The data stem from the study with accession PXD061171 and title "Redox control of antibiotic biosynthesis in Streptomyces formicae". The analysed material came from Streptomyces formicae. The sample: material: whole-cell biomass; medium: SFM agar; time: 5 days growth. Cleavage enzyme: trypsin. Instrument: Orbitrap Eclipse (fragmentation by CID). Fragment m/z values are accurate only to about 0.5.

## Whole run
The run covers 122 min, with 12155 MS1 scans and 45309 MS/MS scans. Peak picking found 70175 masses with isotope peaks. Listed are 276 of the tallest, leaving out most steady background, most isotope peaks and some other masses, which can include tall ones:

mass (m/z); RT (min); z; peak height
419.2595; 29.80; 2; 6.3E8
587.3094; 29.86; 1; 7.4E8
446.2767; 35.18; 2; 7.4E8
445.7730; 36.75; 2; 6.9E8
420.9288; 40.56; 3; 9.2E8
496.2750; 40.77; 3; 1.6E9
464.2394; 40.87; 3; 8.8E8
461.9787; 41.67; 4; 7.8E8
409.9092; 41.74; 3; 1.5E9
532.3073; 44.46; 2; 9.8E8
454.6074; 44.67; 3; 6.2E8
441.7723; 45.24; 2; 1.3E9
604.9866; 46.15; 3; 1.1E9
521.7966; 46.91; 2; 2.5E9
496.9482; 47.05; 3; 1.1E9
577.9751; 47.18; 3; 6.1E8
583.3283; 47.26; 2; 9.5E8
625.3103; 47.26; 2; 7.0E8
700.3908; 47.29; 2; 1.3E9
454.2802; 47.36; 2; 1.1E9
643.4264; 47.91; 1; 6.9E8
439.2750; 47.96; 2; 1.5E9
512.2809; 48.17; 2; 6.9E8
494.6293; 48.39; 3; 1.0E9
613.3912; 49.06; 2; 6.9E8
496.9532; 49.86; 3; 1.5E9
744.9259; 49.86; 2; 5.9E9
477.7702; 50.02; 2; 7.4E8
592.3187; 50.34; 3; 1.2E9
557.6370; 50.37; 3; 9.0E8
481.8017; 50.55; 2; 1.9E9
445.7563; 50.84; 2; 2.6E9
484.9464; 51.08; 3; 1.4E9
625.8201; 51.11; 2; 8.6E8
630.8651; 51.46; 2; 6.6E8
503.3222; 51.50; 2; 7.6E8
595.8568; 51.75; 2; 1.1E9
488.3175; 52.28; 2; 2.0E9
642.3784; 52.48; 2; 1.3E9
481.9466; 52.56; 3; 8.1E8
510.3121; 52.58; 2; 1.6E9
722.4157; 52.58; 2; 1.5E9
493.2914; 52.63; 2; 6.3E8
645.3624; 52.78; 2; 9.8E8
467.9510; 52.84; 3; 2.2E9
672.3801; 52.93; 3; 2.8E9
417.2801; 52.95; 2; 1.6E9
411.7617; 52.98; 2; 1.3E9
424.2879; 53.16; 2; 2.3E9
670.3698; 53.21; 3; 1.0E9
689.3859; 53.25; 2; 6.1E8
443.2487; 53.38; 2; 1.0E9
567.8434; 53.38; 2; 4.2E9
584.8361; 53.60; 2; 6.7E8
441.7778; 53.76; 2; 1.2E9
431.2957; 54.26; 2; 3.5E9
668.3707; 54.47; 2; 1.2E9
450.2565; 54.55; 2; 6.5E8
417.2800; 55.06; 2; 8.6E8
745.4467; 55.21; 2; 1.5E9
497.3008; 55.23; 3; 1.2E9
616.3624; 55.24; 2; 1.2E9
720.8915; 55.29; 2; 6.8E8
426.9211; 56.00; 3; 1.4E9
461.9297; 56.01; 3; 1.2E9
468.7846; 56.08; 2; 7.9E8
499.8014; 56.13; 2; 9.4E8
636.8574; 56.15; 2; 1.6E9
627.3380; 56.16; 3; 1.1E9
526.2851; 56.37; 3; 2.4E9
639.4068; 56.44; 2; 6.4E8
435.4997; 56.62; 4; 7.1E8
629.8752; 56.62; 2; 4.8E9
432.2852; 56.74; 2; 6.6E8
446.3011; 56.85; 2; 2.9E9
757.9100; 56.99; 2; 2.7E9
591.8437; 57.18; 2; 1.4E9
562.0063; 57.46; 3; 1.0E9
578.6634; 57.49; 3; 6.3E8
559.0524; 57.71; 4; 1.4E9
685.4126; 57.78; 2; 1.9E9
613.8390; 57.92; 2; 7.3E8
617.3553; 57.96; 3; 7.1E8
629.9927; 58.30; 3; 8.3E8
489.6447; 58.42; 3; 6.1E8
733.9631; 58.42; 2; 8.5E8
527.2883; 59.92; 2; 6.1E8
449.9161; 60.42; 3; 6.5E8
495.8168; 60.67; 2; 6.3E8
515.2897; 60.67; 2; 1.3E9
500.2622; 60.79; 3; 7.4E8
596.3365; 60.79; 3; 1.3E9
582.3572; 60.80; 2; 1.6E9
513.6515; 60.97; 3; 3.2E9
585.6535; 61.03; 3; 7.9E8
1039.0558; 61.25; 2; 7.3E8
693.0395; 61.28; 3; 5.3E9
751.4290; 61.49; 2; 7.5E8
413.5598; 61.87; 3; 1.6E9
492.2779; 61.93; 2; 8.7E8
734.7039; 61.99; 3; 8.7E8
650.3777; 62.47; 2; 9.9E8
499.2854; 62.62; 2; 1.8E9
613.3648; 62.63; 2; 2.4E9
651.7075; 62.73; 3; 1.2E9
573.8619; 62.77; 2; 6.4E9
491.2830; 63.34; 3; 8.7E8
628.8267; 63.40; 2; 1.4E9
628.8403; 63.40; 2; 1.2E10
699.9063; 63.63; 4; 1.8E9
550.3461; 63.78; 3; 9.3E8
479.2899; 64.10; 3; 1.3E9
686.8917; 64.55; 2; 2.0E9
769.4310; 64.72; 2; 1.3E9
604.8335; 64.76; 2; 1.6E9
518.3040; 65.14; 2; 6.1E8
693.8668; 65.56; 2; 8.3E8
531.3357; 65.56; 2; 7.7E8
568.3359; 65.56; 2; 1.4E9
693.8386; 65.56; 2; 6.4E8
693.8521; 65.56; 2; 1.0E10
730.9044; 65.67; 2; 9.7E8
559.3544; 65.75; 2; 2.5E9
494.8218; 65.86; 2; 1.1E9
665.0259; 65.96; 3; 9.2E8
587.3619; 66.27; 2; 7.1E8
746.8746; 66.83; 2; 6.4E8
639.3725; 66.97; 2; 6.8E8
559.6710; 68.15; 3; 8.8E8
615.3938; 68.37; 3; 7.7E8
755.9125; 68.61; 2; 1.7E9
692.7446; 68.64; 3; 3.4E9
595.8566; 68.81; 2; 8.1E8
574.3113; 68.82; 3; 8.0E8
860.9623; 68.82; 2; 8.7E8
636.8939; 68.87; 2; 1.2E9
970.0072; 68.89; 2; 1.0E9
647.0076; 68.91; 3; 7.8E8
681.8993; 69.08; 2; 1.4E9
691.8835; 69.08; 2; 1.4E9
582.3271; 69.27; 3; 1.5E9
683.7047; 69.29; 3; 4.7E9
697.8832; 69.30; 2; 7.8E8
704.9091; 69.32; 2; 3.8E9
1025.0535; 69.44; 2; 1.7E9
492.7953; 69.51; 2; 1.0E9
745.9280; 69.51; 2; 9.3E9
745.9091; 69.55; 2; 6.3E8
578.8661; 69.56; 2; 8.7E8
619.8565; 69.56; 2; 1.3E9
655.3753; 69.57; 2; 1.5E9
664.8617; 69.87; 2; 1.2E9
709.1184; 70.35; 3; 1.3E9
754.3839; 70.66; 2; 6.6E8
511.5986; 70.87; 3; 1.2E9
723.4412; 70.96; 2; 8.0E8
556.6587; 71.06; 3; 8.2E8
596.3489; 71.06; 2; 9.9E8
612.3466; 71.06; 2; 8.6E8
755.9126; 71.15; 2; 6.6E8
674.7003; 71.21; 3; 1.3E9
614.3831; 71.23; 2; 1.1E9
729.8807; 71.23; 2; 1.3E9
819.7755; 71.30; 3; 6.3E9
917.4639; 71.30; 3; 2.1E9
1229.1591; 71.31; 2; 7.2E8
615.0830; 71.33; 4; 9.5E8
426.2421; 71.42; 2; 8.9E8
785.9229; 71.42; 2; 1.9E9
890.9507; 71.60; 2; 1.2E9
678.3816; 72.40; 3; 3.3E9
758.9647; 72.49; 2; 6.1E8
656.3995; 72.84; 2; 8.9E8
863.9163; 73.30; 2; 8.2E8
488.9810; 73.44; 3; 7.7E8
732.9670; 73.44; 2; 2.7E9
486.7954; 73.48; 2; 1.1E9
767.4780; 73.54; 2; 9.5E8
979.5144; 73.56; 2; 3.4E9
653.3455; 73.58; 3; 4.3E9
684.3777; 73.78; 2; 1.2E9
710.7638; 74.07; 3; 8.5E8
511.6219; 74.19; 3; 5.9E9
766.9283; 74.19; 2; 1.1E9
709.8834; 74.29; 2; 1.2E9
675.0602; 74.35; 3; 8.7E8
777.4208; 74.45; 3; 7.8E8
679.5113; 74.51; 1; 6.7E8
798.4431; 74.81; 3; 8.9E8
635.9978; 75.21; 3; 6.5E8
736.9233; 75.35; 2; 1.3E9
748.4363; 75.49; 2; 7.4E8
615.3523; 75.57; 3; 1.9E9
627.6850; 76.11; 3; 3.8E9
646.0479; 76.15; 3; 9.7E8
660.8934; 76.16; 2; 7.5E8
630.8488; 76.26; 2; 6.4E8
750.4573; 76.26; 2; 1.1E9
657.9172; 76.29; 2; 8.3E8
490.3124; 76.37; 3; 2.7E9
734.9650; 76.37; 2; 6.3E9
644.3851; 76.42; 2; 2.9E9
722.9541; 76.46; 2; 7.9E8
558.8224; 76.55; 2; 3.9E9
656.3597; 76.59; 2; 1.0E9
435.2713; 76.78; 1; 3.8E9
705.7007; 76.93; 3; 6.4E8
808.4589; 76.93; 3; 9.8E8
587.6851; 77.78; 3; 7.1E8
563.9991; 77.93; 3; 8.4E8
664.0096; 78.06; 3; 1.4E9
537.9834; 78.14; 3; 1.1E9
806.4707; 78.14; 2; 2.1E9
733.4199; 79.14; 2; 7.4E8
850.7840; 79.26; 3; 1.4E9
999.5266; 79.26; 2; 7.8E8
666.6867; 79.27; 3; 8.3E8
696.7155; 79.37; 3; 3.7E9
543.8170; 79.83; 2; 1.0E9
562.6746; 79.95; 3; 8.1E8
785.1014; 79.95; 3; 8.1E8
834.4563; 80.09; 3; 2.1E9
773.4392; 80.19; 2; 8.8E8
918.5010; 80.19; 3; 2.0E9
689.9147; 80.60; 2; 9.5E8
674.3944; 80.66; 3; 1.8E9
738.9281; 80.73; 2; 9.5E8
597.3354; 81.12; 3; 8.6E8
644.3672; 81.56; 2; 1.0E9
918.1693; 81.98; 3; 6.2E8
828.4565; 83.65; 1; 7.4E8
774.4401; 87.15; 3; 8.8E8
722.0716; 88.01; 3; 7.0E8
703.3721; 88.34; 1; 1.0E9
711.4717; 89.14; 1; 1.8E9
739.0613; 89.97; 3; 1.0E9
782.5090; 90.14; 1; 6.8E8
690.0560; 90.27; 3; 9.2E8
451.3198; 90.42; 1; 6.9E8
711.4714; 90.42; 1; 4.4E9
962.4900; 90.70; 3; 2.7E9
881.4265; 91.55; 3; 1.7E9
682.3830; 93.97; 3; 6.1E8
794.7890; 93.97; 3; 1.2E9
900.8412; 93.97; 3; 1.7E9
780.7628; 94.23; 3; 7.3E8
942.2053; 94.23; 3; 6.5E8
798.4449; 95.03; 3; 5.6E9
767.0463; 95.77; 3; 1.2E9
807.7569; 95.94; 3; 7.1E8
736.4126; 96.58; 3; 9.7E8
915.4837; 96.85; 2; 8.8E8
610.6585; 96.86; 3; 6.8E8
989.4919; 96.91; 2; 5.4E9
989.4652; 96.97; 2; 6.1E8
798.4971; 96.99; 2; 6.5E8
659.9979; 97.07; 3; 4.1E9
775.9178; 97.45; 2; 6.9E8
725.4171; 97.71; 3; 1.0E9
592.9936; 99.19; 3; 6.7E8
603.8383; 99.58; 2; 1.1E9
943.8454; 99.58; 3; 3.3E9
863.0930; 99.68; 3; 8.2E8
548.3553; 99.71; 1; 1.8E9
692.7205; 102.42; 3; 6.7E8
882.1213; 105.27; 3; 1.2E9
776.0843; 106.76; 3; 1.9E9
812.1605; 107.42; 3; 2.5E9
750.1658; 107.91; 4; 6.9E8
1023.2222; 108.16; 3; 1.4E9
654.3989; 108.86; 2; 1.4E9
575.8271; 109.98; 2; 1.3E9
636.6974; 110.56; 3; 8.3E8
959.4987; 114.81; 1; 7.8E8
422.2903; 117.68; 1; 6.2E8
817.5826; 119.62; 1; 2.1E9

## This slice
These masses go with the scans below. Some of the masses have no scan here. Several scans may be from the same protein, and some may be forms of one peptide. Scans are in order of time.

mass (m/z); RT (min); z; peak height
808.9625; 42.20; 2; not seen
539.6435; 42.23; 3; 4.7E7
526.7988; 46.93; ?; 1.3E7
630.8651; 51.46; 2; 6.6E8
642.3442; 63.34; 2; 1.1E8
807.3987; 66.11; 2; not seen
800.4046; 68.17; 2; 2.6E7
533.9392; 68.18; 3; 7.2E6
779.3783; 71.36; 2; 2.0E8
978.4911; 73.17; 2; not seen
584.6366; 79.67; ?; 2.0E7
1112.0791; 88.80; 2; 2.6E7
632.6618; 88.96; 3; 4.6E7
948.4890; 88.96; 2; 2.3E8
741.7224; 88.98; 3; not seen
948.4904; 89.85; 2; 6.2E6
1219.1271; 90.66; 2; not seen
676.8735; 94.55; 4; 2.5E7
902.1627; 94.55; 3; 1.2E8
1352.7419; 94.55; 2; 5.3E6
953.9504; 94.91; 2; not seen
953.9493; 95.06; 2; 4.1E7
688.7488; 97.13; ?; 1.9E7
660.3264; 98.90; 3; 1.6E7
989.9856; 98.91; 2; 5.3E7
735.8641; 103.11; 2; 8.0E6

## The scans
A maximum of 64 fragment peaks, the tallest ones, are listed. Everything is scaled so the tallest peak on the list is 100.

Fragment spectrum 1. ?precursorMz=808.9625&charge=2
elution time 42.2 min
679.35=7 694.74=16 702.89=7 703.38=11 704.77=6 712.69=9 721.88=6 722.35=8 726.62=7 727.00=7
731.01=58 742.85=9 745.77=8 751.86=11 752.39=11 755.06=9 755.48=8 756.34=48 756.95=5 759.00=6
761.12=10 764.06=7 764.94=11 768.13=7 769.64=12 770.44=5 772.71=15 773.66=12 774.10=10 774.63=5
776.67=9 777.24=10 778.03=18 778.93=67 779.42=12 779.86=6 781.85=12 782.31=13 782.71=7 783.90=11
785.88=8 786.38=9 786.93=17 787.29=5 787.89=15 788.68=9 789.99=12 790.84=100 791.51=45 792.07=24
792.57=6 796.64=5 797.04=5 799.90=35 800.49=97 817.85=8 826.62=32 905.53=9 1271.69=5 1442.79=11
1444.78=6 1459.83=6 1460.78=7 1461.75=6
Rank 1: [+304.2071]-GTVAASNPIRGNR 90%
Interpreted peaks: 791.51 (b6) | 799.90 (precursor-H2O^2) | 826.62 (y7) | 1442.79 (b12) | 712.69 (y6) | 905.53 (b7) | 1271.69 (b10)

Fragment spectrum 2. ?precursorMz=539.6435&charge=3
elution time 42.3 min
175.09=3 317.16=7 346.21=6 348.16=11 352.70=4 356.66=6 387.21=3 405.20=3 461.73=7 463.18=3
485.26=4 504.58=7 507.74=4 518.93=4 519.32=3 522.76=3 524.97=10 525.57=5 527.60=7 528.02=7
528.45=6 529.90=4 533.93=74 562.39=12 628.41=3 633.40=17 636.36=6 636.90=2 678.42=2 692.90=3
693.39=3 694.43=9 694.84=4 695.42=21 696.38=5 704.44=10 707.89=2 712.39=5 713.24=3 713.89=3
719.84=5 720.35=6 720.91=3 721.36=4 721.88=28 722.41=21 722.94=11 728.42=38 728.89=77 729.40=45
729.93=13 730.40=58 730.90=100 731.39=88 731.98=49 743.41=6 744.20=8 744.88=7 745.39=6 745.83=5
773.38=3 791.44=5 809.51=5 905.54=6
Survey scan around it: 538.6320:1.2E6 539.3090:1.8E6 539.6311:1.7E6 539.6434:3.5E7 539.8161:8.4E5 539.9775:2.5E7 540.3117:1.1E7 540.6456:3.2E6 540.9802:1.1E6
The same neutral mass as scan 1, at another charge and at about the same time. The peaks in common include scan 1's b6, b7 and y6.
Rank 1: [+304.2071]-GTVAASNPIRGNR 99%
Interpreted peaks: 533.93 (precursor-H2O^3) | 721.88 (b12^2) | 695.42 (y6-NH3) | 633.40 (b4) | 562.39 (b3) | 704.44 (b5) | 905.54 (b7) | 346.21 (y3) | 636.36 (b10^2) | 791.44 (b6) | 696.38 (y6-NH3 isotope) | 712.39 (y6) | 463.18 (b2) | 175.09 (y1) | 713.24 (y6 isotope)

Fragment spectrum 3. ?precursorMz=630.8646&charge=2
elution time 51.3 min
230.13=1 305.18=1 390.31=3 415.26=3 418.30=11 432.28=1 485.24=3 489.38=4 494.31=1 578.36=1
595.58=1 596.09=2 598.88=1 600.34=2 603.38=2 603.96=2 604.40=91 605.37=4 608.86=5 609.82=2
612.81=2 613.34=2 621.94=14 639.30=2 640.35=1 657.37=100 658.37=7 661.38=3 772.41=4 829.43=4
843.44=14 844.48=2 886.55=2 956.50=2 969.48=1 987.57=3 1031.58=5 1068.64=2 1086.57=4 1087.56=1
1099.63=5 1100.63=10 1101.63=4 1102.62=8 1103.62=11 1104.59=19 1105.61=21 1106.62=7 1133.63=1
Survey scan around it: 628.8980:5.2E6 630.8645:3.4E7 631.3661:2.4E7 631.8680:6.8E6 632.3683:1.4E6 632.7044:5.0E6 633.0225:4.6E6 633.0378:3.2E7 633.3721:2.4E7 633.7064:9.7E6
Rank 1: [+304.2071]-LADGPAGTVR 99%
Interpreted peaks: 657.37 (y7) | 604.40 (b3) | 621.94 (precursor-H2O^2) | 843.44 (y9) | 418.30 (b1) | 658.37 (y7 isotope) | 489.38 (b2) | 772.41 (y8) | 1086.57 (b9) | 605.37 (b3 isotope) | 829.43 (b6) | 661.38 (b4) | 390.31 (a1) | 415.26 (y4-NH3) | 987.57 (b8) | 485.24 (y5-H2O) | 1068.64 (b9-H2O) | 886.55 (b7) | 600.34 (y6) | 844.48 (y9 isotope) | 1087.56 (b9 isotope) | 432.28 (y4)

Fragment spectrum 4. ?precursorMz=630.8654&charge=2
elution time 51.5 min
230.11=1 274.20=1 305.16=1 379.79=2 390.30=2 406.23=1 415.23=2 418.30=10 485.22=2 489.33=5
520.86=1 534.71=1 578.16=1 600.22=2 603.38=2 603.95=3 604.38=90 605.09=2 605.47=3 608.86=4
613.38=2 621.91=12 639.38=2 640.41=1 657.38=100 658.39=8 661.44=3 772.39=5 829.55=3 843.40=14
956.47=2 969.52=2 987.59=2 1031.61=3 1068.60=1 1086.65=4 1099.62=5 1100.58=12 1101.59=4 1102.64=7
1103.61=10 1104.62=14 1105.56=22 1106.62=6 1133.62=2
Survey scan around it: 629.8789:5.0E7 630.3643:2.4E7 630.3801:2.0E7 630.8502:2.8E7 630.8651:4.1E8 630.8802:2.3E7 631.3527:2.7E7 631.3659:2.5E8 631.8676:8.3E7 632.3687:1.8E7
Same precursor as scan 3 and at about the same time. Recurring here: that scan's b3, b4, b6, b8, b9, y7, y8 and y9.
Rank 1: [+304.2071]-LADGPAGTVR 99%
Interpreted peaks: 657.38 (y7) | 604.38 (b3) | 843.40 (y9) | 621.91 (precursor-H2O^2) | 418.30 (b1) | 658.39 (y7 isotope) | 772.39 (y8) | 489.33 (b2) | 1086.65 (b9) | 829.55 (b6) | 661.44 (b4) | 415.23 (y4-NH3) | 987.59 (b8) | 485.22 (y5-H2O) | 969.52 (b8-H2O) | 639.38 (y7-H2O) | 390.30 (a1) | 1068.60 (b9-H2O) | 274.20 (y2)

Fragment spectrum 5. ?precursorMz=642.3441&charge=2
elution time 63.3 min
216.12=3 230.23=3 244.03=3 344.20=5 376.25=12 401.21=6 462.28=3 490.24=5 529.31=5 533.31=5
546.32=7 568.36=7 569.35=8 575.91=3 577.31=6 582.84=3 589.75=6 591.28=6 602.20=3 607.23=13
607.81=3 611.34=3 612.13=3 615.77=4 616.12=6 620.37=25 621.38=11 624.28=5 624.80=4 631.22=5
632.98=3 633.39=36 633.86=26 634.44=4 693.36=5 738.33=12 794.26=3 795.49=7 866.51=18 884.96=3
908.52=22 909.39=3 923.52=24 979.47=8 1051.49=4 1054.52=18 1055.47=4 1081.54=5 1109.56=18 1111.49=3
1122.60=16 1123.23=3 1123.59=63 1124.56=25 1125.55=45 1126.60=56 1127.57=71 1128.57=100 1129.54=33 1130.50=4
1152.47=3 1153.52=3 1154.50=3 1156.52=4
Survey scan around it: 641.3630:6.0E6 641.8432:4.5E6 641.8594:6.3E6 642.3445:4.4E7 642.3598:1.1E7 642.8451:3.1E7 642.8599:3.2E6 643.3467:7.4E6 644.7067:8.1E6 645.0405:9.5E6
Rank 1: [+304.2071]-ANTFGAGWR 99%
Interpreted peaks: 633.39 (precursor-H2O^2) | 923.52 (b7) | 908.52 (y8) | 1109.56 (b8) | 866.51 (b6) | 376.25 (b1) | 738.33 (b4) | 546.32 (y5) | 795.49 (b5) | 591.28 (b3) | 401.21 (y3-NH3) | 529.31 (y5-NH3) | 693.36 (y6) | 344.20 (y2-NH3) | 490.24 (b2) | 909.39 (y8 isotope) | 462.28 (a2)

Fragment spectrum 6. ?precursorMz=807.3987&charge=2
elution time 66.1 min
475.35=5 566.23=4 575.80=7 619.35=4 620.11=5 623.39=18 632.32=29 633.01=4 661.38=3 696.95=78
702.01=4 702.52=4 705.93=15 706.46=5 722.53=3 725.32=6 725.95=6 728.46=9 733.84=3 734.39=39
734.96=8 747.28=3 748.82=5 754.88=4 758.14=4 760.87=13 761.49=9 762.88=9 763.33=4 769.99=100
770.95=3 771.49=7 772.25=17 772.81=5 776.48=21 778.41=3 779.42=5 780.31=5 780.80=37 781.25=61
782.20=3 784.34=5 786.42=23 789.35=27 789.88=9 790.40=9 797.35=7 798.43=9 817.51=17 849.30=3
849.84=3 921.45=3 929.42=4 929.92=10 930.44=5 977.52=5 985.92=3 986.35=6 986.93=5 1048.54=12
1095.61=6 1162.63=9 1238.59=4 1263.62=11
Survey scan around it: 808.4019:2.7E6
Rank 1: [+304.2071]-AVADGVC[+57.0215]ANTFGAG 90%
Interpreted peaks: 789.35 (a6) | 817.51 (b6) | 1048.54 (b8) | 1263.62 (b10) | 1162.63 (b9) | 798.43 (precursor-H2O^2) | 797.35 (y8) | 977.52 (b7) | 780.31 (y8-NH3) | 475.35 (b2) | 779.42 (y8-H2O) | 619.35 (y7-H2O) | 1238.59 (y13) | 566.23 (y6) | 661.38 (b4)

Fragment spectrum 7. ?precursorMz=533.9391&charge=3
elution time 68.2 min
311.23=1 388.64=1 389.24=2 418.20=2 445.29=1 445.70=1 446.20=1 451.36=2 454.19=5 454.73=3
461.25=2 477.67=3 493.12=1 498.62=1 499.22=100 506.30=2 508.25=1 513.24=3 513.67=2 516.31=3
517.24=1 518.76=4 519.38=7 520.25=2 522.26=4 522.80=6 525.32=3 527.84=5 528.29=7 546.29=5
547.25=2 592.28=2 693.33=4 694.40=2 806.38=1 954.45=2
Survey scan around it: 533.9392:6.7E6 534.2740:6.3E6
Rank 1: [+304.2071]-GVC[+57.0215]ANTFGAGWR 90%
Interpreted peaks: 546.29 (y5) | 454.19 (b6^2) | 518.76 (b7-H2O^2) | 693.33 (y6) | 461.25 (b2) | 694.40 (y6 isotope) | 547.25 (y5 isotope)

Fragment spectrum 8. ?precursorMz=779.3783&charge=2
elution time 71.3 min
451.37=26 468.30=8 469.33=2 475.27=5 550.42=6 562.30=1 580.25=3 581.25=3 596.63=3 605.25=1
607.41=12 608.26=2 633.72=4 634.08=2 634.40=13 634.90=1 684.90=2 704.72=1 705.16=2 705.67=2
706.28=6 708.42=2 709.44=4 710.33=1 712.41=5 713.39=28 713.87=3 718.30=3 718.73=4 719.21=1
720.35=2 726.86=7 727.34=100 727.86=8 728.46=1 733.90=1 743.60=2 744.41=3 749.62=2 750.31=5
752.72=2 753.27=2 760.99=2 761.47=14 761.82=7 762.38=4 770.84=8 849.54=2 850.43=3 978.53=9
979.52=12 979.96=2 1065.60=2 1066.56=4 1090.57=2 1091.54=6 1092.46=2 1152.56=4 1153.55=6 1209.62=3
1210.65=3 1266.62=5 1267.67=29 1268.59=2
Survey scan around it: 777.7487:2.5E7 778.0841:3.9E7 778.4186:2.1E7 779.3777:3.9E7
Rank 1: [+304.2071]-YGPNLESSGGWS 90%
Interpreted peaks: 978.53 (b6) | 468.30 (b1) | 1266.62 (b10) | 475.27 (y5-H2O) | 1152.56 (b8) | 709.44 (y7) | 580.25 (y6) | 718.30 (b4-H2O) | 1209.62 (b9) | 849.54 (b5) | 1090.57 (y11) | 469.33 (b1 isotope) | 710.33 (y7 isotope)

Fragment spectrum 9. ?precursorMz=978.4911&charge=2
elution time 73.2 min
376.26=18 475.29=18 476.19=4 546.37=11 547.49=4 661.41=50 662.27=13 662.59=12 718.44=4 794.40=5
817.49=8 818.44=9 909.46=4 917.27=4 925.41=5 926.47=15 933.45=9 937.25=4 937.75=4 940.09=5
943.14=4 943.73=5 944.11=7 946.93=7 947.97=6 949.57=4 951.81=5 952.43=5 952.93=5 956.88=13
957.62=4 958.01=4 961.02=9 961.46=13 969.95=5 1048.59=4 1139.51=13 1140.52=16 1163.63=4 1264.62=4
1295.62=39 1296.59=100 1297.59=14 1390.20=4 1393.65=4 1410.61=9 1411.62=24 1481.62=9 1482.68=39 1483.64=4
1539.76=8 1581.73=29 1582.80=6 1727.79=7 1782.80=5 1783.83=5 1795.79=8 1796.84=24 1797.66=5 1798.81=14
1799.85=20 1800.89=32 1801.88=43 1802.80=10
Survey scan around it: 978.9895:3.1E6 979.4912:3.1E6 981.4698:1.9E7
Compared with scan 6, the neutral mass is about 342.18 Da heavier. Recurring here: scan 6's b2, b4, b6 and b8. Shifted by that mass: that scan's y8 to 1139.51 (y10 here).
Rank 1: [+304.2071]-AVADGVC[+57.0215]ANTFGAGWR 99%
Interpreted peaks: 661.41 (b4) | 1295.62 (y12) | 475.29 (b2) | 376.26 (b1) | 1139.51 (y10) | 961.46 (y9-H2O) | 662.27 (b4 isotope) | 546.37 (b3 or y5) | 1481.62 (y14) | 1410.61 (y13) | 817.49 (b6) | 794.40 (y7) | 718.44 (b5) | 949.57 (a7) | 476.19 (b2 isotope) | 1048.59 (b8)

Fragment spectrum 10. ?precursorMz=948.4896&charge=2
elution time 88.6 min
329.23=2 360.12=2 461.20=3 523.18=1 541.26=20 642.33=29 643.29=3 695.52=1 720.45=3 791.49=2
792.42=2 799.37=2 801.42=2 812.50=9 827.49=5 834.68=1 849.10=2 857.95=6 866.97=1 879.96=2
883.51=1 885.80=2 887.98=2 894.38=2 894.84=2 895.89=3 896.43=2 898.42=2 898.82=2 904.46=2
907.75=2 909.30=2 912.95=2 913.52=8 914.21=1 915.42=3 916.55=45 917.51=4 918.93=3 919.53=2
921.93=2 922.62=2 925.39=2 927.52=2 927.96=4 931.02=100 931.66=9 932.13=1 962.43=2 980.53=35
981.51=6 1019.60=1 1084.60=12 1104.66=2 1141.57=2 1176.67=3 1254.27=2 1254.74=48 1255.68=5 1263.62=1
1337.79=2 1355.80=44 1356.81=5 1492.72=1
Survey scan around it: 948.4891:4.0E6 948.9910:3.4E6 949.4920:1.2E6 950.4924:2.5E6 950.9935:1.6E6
Rank 1: [+304.2071]-VDNSPVPAGITPDFY 99%
Interpreted peaks: 1254.74 (b10) | 916.55 (b6) | 1355.80 (b11) | 980.53 (y9) | 642.33 (y5) | 541.26 (y4) | 1084.60 (b8) | 812.50 (y7) | 981.51 (y9 isotope) | 1356.81 (b11 isotope) | 1255.68 (b10 isotope) | 917.51 (b6 isotope) | 720.45 (b4) | 643.29 (y5 isotope) | 1176.67 (y11) | 799.37 (b5-H2O) | 329.23 (y2)

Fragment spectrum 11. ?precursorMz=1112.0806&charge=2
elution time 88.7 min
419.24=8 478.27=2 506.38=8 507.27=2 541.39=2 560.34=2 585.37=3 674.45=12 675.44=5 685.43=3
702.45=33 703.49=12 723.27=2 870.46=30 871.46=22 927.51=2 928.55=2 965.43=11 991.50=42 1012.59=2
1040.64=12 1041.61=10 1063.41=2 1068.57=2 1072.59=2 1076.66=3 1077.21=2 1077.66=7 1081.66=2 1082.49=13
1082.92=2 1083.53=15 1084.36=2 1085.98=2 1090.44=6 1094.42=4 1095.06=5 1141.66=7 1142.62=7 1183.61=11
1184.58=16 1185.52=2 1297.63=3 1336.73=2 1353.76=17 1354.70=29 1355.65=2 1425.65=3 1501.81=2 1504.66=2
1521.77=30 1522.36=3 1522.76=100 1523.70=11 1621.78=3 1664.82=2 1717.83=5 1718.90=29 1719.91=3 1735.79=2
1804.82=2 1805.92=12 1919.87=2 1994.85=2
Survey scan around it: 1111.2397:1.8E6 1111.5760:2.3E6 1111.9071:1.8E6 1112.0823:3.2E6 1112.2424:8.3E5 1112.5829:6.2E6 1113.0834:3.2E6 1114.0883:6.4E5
Rank 1: [+304.2071]-NSPVPAGITPDFYAGWAR 99%
Interpreted peaks: 702.45 (b4) | 1521.77 (y14) | 870.46 (y7 or b6) | 1353.76 (b11 or y12) | 1082.49 (y9) | 1040.64 (b8) | 703.49 (b4 isotope) | 674.45 (a4) | 1183.61 (y10) | 1041.61 (b8 isotope) | 506.38 (b2) | 419.24 (b1) | 1141.66 (b9) | 685.43 (b4-NH3) | 585.37 (b3-H2O) | 507.27 (b2 isotope) | 478.27 (a2) | 1012.59 (a8) | 927.51 (b7) | 723.27 (y6) | 560.34 (y5)

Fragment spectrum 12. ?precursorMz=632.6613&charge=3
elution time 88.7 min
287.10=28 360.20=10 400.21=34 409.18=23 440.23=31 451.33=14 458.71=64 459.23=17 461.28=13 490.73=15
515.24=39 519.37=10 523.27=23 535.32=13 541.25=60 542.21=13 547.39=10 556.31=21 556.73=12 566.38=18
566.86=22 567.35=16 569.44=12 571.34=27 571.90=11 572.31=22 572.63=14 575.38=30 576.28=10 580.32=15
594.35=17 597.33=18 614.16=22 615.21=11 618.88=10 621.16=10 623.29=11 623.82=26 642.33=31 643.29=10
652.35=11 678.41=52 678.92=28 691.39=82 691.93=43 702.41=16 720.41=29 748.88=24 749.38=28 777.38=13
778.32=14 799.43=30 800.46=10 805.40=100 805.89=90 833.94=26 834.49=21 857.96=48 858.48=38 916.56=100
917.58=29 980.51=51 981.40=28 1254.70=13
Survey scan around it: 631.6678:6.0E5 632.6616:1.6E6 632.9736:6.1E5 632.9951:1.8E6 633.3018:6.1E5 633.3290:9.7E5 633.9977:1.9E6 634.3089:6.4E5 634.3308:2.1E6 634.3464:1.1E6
Same neutral mass as scan 10, at another charge and at about the same time. Recurring here: that scan's b4, b6, b10, y4, y5 and y9.
Rank 1: [+304.2071]-VDNSPVPAGITPDFY 90%
Interpreted peaks: 916.56 (b6) | 541.25 (y4) | 678.41 (b11^2) | 980.51 (y9) | 857.96 (b14^2) | 642.33 (y5) | 799.43 (b5-H2O) | 720.41 (b4) | 917.58 (b6 isotope) | 981.40 (y9 isotope) | 571.34 (b9^2) | 523.27 (y4-H2O) | 702.41 (b4-H2O) | 542.21 (y4 isotope) | 1254.70 (b10) | 519.37 (b2) | 618.88 (b10-H2O^2) | 643.29 (y5 isotope)

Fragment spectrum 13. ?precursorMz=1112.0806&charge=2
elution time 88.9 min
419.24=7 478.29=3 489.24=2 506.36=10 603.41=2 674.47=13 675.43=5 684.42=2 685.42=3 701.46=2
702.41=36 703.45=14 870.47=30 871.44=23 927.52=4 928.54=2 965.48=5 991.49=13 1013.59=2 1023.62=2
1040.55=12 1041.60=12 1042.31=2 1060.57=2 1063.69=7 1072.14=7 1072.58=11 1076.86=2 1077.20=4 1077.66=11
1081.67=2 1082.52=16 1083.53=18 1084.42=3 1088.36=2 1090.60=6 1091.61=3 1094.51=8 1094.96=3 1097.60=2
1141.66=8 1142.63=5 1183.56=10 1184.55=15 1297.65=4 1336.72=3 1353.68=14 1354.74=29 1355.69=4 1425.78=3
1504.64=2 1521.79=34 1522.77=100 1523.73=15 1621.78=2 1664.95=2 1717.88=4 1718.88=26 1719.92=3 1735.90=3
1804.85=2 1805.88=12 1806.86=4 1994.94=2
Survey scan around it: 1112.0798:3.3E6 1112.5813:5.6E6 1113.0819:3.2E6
The same precursor as scan 11 and at about the same time. Shared peaks include scan 11's b2, b4, b7, b8, b9, y9, y10 and y14.
Rank 1: [+304.2071]-NSPVPAGITPDFYAGWAR 99%
Interpreted peaks: 702.41 (b4) | 1521.79 (y14) | 870.47 (y7 or b6) | 1082.52 (y9) | 703.45 (b4 isotope) | 1353.68 (y12) | 674.47 (a4) | 1040.55 (b8) | 1183.56 (y10) | 506.36 (b2) | 1141.66 (b9) | 419.24 (b1) | 1142.63 (b9 isotope) | 927.52 (b7) | 478.29 (a2) | 685.42 (b4-NH3) | 1504.64 (y14-NH3) | 928.54 (b7 isotope) | 684.42 (b4-H2O) | 603.41 (b3) | 1023.62 (b8-NH3)

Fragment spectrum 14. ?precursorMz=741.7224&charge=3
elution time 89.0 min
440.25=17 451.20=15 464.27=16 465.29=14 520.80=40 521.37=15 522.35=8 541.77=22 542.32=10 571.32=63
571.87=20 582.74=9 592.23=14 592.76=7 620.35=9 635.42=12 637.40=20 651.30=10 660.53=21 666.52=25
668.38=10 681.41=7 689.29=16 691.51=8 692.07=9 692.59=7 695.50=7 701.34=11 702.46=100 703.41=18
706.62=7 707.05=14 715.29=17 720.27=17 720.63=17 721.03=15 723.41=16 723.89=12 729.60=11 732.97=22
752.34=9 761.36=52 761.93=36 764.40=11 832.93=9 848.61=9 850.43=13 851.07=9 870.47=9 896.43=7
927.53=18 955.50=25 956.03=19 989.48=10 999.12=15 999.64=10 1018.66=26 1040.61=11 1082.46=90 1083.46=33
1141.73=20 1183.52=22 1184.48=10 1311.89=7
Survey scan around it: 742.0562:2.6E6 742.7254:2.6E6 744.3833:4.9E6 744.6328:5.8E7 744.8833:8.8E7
Same neutral mass as scan 11, in a different charge state and at about the same time. The peaks in common include that scan's b4, b7, b8, b9, y6, y9 and y10.
Rank 1: [+304.2071]-NSPVPAGITPDFYAGWAR 90%
Interpreted peaks: 702.46 (b4) | 1082.46 (y9) | 571.32 (b9^2) | 761.36 (y14^2) | 520.80 (b8^2) | 1083.46 (y9 isotope) | 541.77 (y9^2) | 1183.52 (y10) | 1141.73 (b9) | 703.41 (b4 isotope) | 927.53 (b7) | 723.41 (y6) | 592.23 (y10^2) | 1040.61 (b8) | 989.48 (b16^2) | 1184.48 (y10 isotope) | 668.38 (b11-H2O^2 or y12-H2O^2) | 870.47 (y7) | 620.35 (b10^2) | 832.93 (b13^2) | 896.43 (b15^2)

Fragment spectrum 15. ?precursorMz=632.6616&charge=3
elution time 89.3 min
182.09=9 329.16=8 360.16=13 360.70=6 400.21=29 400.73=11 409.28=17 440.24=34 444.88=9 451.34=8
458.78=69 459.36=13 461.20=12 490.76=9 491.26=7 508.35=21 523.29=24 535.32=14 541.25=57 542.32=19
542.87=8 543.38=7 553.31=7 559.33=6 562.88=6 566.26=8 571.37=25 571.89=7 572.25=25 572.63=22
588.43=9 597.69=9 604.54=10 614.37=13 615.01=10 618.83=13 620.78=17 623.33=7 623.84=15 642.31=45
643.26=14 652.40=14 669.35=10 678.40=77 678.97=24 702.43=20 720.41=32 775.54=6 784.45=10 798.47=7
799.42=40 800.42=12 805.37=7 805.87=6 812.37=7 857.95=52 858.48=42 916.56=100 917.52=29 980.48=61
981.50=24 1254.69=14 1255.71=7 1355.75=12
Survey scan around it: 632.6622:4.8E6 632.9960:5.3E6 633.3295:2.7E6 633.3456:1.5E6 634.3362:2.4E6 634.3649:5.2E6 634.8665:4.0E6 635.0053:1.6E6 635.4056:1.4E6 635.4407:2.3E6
Same precursor as scan 12. The peaks in common include that scan's b6, b9^2, b10, b11^2, b14^2, y4, y5 and y9.
Rank 1: [+304.2071]-VDNSPVPAGITPDFY 99%
Interpreted peaks: 916.56 (b6) | 678.40 (b11^2) | 458.78 (b6^2) | 980.48 (y9) | 541.25 (y4) | 857.95 (b14^2) | 642.31 (y5) | 799.42 (b5-H2O) | 720.41 (b4) | 917.52 (b6 isotope) | 571.37 (b9^2) | 523.29 (y4-H2O) | 981.50 (y9 isotope) | 702.43 (b4-H2O) | 542.32 (y4 isotope) | 409.28 (b5^2) | 1254.69 (b10) | 643.26 (y5 isotope) | 618.83 (b10-H2O^2) | 1355.75 (b11) | 784.45 (b13^2) | 669.35 (b11-H2O^2) | 182.09 (y1) | 329.16 (y2) | 542.87 (b8^2) | 812.37 (y7) | 1255.71 (b10 isotope) | 623.33 (y12-H2O^2) | 491.26 (a2) | 775.54 (b13-H2O^2) | 360.70 (b4^2)

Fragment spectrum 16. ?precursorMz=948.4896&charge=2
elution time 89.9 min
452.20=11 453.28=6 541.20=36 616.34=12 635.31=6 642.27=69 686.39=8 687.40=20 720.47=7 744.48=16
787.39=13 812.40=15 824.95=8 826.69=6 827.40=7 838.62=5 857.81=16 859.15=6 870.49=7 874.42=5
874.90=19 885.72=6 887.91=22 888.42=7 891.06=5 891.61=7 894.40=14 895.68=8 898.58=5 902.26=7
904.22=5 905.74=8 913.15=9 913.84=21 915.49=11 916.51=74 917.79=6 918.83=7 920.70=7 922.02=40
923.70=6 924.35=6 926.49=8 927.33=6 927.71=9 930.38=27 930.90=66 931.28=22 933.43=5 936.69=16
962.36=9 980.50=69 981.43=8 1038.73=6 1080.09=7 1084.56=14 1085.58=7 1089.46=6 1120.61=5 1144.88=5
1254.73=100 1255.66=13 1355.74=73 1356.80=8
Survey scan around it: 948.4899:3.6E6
Same precursor as scan 10. Shared peaks include that scan's b6, b8, b10, b11, y4, y5, y7 and y9.
Rank 1: [+304.2071]-VDNSPVPAGITPDFY 80%
Interpreted peaks: 1254.73 (b10) | 916.51 (b6) | 1355.74 (b11) | 980.50 (y9) | 642.27 (y5) | 541.20 (y4) | 812.40 (y7) | 1084.56 (b8) | 1255.66 (b10 isotope) | 616.34 (b3-NH3) | 1356.80 (b11 isotope) | 981.43 (y9 isotope) | 1085.58 (b8 isotope) | 888.42 (a6) | 720.47 (b4) | 898.58 (b6-H2O)

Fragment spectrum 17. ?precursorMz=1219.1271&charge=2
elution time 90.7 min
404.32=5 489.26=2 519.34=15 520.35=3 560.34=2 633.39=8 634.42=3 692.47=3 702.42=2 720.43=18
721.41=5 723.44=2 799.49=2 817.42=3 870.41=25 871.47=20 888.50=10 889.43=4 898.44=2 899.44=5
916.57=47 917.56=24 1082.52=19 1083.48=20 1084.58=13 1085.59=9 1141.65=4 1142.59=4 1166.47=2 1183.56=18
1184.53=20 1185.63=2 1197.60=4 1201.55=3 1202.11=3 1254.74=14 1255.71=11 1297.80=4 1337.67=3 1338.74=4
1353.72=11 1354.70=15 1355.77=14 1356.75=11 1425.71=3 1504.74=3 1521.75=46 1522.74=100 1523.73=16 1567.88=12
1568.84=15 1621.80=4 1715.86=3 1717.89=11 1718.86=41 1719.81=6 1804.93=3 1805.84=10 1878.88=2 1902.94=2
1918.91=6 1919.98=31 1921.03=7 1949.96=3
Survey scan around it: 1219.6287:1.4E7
Against scan 11, this peptide measures about 214.09 Da heavier. Recurring here: that scan's y5, y6, y9, y10 and y14. Moved by the same mass: scan 11's b1 to 633.39 (b3 here), b2 to 720.43 (b4 here), b4 to 916.57 (b6 here), b7 to 1141.65 (b9 here), b8 to 1254.74 (b10 here).
Rank 1: [+304.2071]-VDNSPVPAGITPDFYAGWAR 99%
Interpreted peaks: 916.57 (b6) | 1521.75 (y14) | 870.41 (y7) | 917.56 (b6 isotope) | 1082.52 (y9) | 720.43 (b4) | 1183.56 (y10) | 519.34 (b2) | 1254.74 (b10) | 1355.77 (b11) | 1084.58 (b8) | 1567.88 (b13) | 1353.72 (y12) | 1717.89 (y16) | 1356.75 (b11 isotope) | 1255.71 (b10 isotope) | 888.50 (a6) | 1085.59 (b8 isotope) | 633.39 (b3) | 1918.91 (y18) | 404.32 (b1) | 899.44 (b6-NH3) | 721.41 (b4 isotope) | 1338.74 (b11-NH3) | 1141.65 (b9) | 520.35 (b2 isotope) | 817.42 (b5) | 692.47 (a4) | 1337.67 (b11-H2O) | 1504.74 (y14-NH3) | 1804.93 (y17) | 634.42 (b3 isotope) | 489.26 (y4) | 799.49 (b5-H2O) | 702.42 (b4-H2O) | 723.44 (y6) | 898.44 (b6-H2O) | 560.34 (y5) | 1166.47 (y10-NH3)

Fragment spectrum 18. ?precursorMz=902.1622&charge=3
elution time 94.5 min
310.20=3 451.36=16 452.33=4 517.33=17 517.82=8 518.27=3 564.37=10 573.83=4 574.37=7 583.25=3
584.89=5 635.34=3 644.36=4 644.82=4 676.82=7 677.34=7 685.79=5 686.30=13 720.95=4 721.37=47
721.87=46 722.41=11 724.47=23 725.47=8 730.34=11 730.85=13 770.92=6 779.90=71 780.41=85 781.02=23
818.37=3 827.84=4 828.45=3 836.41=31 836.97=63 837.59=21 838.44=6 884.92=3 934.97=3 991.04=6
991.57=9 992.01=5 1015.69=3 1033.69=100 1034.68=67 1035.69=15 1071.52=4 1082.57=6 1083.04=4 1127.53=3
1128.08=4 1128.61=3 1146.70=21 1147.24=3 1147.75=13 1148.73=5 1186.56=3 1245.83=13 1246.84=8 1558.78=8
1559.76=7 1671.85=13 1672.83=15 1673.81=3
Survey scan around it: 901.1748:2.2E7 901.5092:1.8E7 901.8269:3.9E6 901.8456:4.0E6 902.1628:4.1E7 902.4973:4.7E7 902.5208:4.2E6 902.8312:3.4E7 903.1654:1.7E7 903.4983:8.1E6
Rank 1: [+304.2071]-SDAYTGDTATTAVLPVLC[+57.0215]LK[+304.2071] 90%
Interpreted peaks: 1033.69 (y6) | 779.90 (b13^2) | 1034.68 (y6 isotope) | 721.37 (b12-H2O^2) | 836.41 (b14^2) | 724.47 (y3) | 1146.70 (y7) | 837.59 (y4) | 517.33 (y6^2) | 451.36 (y1) | 1672.83 (b14 isotope) | 1671.85 (b14) | 1245.83 (y8) | 730.34 (b12^2) | 564.37 (y2) | 1558.78 (b13) | 725.47 (y3 isotope) | 1246.84 (y8 isotope) | 1559.76 (b13 isotope) | 838.44 (y4 isotope) | 770.92 (b13-H2O^2) | 991.04 (b17^2) | 685.79 (b11-H2O^2) | 644.36 (b10^2) | 452.33 (y1 isotope) | 573.83 (y7^2) | 1186.56 (b9) | 1015.69 (y6-H2O) | 1127.53 (b19^2) | 635.34 (b10-H2O^2) | 884.92 (b15^2)

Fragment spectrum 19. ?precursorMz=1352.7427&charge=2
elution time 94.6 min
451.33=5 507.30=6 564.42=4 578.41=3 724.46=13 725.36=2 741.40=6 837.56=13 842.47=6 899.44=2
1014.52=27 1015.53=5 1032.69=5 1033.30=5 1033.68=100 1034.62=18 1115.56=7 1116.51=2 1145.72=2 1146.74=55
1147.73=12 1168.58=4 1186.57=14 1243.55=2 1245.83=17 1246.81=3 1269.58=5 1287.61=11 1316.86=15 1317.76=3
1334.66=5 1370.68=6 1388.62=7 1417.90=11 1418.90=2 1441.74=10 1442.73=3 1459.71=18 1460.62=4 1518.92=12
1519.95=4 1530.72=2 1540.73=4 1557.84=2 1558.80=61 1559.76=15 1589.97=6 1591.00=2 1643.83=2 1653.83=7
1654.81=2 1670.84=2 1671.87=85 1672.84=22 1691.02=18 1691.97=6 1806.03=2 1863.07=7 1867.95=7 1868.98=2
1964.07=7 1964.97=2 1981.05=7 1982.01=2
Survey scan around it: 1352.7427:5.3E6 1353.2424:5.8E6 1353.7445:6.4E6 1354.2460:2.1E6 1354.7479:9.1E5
Same neutral mass as scan 18, at another charge and at about the same time. Shared peaks include scan 18's b14, y1, y2, y3, y4, y6, y7 and y8.
Rank 1: [+304.2071]-SDAYTGDTATTAVLPVLC[+57.0215]LK[+304.2071] 99%
Interpreted peaks: 1033.68 (y6) | 1671.87 (b14) | 1558.80 (b13) | 1146.74 (y7) | 1014.52 (b7) | 1672.84 (b14 isotope) | 1691.02 (y13) | 1034.62 (y6 isotope) | 1459.71 (b12) | 1245.83 (y8) | 1559.76 (b13 isotope) | 1316.86 (y9) | 1186.57 (b9) | 724.46 (y3) | 837.56 (y4) | 1518.92 (y11) | 1147.73 (y7 isotope) | 1287.61 (b10) | 1417.90 (y10) | 1441.74 (b12-H2O) | 1388.62 (b11) | 1115.56 (b8) | 1867.95 (b16) | 1981.05 (b17) | 1863.07 (y15) | 1653.83 (b14-H2O) | 741.40 (b4) | 1589.97 (y12) | 842.47 (b5) | 1691.97 (y13 isotope) | 1370.68 (b11-H2O) | 507.30 (b2) | 1015.53 (b7 isotope) | 451.33 (y1) | 1269.58 (b10-H2O) | 1519.95 (y11 isotope) | 564.42 (y2) | 1168.58 (b9-H2O) | 1540.73 (b13-H2O) | 1460.62 (b12 isotope) | 1317.76 (y9 isotope) | 1246.81 (y8 isotope) | 578.41 (b3) | 1654.81 (b14-H2O isotope) | 1868.98 (b16 isotope) | 725.36 (y3 isotope) | 1418.90 (y10 isotope) | 1530.72 (a13) | 899.44 (b6) | 1116.51 (b8 isotope) | 1643.83 (a14) | 1806.03 (y14) | 1982.01 (b17 isotope) | 1591.00 (y12 isotope)

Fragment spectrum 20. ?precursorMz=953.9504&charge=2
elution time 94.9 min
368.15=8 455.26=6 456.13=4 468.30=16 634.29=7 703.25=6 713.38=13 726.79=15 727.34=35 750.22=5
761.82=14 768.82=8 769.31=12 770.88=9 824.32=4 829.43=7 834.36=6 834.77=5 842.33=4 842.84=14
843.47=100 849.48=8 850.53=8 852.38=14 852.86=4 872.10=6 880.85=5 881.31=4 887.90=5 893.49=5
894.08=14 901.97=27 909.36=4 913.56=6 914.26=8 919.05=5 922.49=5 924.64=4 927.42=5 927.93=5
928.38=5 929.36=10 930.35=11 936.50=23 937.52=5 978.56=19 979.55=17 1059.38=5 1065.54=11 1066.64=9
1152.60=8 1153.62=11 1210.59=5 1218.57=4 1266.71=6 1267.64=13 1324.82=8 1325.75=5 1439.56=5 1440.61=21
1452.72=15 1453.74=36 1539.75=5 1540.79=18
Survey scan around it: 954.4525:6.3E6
Compared with scan 8, the neutral mass is about 349.14 Da heavier. Recurring here: that scan's b1, b5, b6, b8 and b10. Shifted by that mass: scan 8's y6 to 929.36 (y8 here), y11 to 1439.56 (y13 here).
Rank 1: [+304.2071]-YGPNLESSGGWSYW 99%
Interpreted peaks: 978.56 (b6) | 468.30 (b1) | 1452.72 (b11) | 1267.64 (y11-H2O) | 1065.54 (b7) | 929.36 (y8) | 1066.64 (b7 isotope) | 368.15 (y2) | 849.48 (b5) | 1152.60 (b8) | 1266.71 (b10) | 455.26 (y3) | 1539.75 (b12) | 1439.56 (y13) | 824.32 (y7-H2O) | 842.33 (y7)

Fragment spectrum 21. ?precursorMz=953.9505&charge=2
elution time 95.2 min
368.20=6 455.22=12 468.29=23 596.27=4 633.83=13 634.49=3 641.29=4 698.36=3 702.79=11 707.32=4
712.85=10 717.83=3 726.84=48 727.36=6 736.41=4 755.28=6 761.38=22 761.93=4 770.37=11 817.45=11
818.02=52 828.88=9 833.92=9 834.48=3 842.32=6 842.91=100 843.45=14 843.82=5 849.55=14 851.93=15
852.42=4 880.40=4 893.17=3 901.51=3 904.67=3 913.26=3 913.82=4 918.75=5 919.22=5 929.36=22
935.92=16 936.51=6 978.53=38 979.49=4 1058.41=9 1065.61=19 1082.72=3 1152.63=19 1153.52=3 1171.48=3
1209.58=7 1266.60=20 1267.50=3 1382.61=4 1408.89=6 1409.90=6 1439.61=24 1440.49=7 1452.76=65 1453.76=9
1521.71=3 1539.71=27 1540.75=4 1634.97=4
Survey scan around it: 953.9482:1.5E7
Same precursor as scan 20 and at about the same time. Shared peaks include that scan's b10, b11, b12, y2, y3, y7, y8 and y13.
Rank 1: [+304.2071]-YGPNLESSGGWSYW 99%
Interpreted peaks: 1452.76 (b11) | 978.53 (b6) | 1539.71 (b12) | 1439.61 (y13) | 468.29 (b1) | 929.36 (y8) | 1266.60 (b10) | 1152.63 (b8) | 1065.61 (b7) | 849.55 (b5) | 455.22 (y3) | 1453.76 (b11 isotope) | 1058.41 (y9) | 1209.58 (b9) | 1440.49 (y13 isotope) | 755.28 (y6) | 842.32 (y7) | 368.20 (y2) | 736.41 (b4) | 1382.61 (y12) | 979.49 (b6 isotope) | 641.29 (y4) | 1540.75 (b12 isotope) | 698.36 (y5) | 1521.71 (b12-H2O) | 1171.48 (y10)

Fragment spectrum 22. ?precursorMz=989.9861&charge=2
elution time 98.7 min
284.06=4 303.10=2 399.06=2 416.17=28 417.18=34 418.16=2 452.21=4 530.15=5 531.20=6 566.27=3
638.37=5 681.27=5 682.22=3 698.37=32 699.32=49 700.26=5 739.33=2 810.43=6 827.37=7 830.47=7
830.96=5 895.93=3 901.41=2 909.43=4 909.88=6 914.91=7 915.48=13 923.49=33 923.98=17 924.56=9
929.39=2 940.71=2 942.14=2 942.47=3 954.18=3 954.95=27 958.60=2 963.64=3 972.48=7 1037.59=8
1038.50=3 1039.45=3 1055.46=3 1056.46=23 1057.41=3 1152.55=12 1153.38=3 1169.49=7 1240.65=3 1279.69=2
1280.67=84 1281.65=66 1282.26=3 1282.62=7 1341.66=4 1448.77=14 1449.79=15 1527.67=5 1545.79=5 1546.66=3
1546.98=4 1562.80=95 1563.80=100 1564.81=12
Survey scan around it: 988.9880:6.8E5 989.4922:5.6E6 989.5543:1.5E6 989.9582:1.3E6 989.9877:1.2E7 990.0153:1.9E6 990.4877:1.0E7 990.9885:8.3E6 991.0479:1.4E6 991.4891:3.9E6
Rank 1: [+304.2071]-FWTAINDQPAN[+0.9840]PWN 90%
Interpreted peaks: 1563.80 (b11) | 1280.67 (b8) | 1281.65 (b8 isotope) | 699.32 (y6) | 923.49 (b5) | 416.17 (y3) | 1056.46 (y9) | 1449.79 (b10 isotope) | 1448.77 (b10) | 1564.81 (b11 isotope) | 1152.55 (b7 or y10-NH3) | 1037.59 (b6) | 827.37 (y7) | 1169.49 (y10) | 810.43 (b4) | 531.20 (y4) | 1545.79 (b11-H2O) | 681.27 (y6-H2O) | 638.37 (b2) | 700.26 (y6 isotope) | 1527.67 (y13) | 1341.66 (y12) | 452.21 (b1) | 1039.45 (y9-NH3) | 1057.41 (y9 isotope) | 942.47 (y8) | 1546.66 (b11-H2O isotope) | 1240.65 (y11) | 739.33 (b3)

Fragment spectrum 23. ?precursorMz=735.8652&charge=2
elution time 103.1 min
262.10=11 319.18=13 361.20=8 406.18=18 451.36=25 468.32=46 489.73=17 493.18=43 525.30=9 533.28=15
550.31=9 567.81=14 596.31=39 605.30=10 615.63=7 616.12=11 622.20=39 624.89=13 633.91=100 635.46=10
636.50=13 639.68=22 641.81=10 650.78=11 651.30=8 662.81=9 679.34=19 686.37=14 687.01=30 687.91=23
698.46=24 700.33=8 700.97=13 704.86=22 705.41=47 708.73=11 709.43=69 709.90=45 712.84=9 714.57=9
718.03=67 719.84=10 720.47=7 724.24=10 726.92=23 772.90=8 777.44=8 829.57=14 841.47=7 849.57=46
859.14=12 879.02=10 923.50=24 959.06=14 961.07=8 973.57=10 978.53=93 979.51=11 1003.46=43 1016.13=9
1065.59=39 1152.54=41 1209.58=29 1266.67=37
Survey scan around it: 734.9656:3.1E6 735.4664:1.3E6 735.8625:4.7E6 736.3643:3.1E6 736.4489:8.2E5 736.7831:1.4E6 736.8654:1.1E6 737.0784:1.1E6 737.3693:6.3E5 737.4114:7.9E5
Compared with scan 8, the neutral mass is about 87.03 Da lighter. The peaks in common include scan 8's b1, b6, b8, b9 and b10. Moved by the same mass: that scan's y6 to 493.18 (y5 here), y7 to 622.20 (y6 here), y11 to 1003.46 (y10 here).
Rank 1: [+304.2071]-YGPNLESSGGW 99%
Interpreted peaks: 978.53 (b6) | 849.57 (b5 or y8) | 468.32 (b1) | 1003.46 (y10) | 493.18 (y5) | 1152.54 (b8) | 1065.59 (b7) | 622.20 (y6) | 1266.67 (b10) | 1209.58 (b9) | 726.92 (precursor-H2O^2) | 406.18 (y4) | 319.18 (y3) | 262.10 (y2) | 979.51 (b6 isotope) | 525.30 (b2)

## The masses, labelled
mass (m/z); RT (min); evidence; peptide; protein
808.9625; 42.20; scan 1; [+304.2071]-GTVAASNPIRGNR; Flagellar hook-length control protein FliK (A0A291QM47)
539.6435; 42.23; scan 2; [+304.2071]-GTVAASNPIRGNR; Flagellar hook-length control protein FliK (A0A291QM47)
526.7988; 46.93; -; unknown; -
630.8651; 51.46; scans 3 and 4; [+304.2071]-LADGPAGTVR; Flagellar hook-length control protein FliK (A0A291QM47)
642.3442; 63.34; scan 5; [+304.2071]-ANTFGAGWR; Flagellar hook-length control protein FliK (A0A291QM47)
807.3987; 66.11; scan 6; [+304.2071]-AVADGVC[+57.0215]ANTFGAG; Flagellar hook-length control protein FliK (A0A291QM47)
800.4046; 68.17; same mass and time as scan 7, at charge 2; [+304.2071]-GVC[+57.0215]ANTFGAGWR; Flagellar hook-length control protein FliK (A0A291QM47)
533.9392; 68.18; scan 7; [+304.2071]-GVC[+57.0215]ANTFGAGWR; Flagellar hook-length control protein FliK (A0A291QM47)
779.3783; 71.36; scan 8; [+304.2071]-YGPNLESSGGWS; Flagellar hook-length control protein FliK (A0A291QM47)
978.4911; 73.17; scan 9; [+304.2071]-AVADGVC[+57.0215]ANTFGAGWR; Flagellar hook-length control protein FliK (A0A291QM47)
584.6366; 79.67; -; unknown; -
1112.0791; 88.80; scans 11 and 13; [+304.2071]-NSPVPAGITPDFYAGWAR; Flagellar hook-length control protein FliK (A0A291QM47)
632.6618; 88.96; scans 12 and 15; [+304.2071]-VDNSPVPAGITPDFY; Flagellar hook-length control protein FliK (A0A291QM47)
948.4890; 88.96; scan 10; [+304.2071]-VDNSPVPAGITPDFY; Flagellar hook-length control protein FliK (A0A291QM47)
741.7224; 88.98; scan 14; [+304.2071]-NSPVPAGITPDFYAGWAR; Flagellar hook-length control protein FliK (A0A291QM47)
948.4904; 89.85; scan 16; [+304.2071]-VDNSPVPAGITPDFY (uncertain); Flagellar hook-length control protein FliK (A0A291QM47), if the peptide is right
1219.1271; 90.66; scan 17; [+304.2071]-VDNSPVPAGITPDFYAGWAR; Flagellar hook-length control protein FliK (A0A291QM47)
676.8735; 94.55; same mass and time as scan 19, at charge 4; [+304.2071]-SDAYTGDTATTAVLPVLC[+57.0215]LK[+304.2071]; Flagellar hook-length control protein FliK (A0A291QM47)
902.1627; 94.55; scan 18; [+304.2071]-SDAYTGDTATTAVLPVLC[+57.0215]LK[+304.2071]; Flagellar hook-length control protein FliK (A0A291QM47)
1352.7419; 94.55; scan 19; [+304.2071]-SDAYTGDTATTAVLPVLC[+57.0215]LK[+304.2071]; Flagellar hook-length control protein FliK (A0A291QM47)
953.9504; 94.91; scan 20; [+304.2071]-YGPNLESSGGWSYW; Flagellar hook-length control protein FliK (A0A291QM47)
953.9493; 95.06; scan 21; [+304.2071]-YGPNLESSGGWSYW; Flagellar hook-length control protein FliK (A0A291QM47)
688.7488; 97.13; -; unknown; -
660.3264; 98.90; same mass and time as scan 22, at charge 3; [+304.2071]-FWTAINDQPAN[+0.9840]PWN; Flagellar hook-length control protein FliK (A0A291QM47)
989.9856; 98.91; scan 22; [+304.2071]-FWTAINDQPAN[+0.9840]PWN; Flagellar hook-length control protein FliK (A0A291QM47)
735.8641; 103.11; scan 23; [+304.2071]-YGPNLESSGGW; Flagellar hook-length control protein FliK (A0A291QM47)

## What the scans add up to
- Scans 1, 2, 3, 4, 5, 6, 7, 8, 9, 10, 11, 12, 13, 14, 15, 17, 18, 19, 20, 21, 22 and 23: 14 peptides of Flagellar hook-length control protein FliK (KY5_7610, A0A291QM47). These scans cover residues 44-53, 60-112, 117-132, 141-154 and 165-178 of its 178 residues. Scan 16 may belong here too.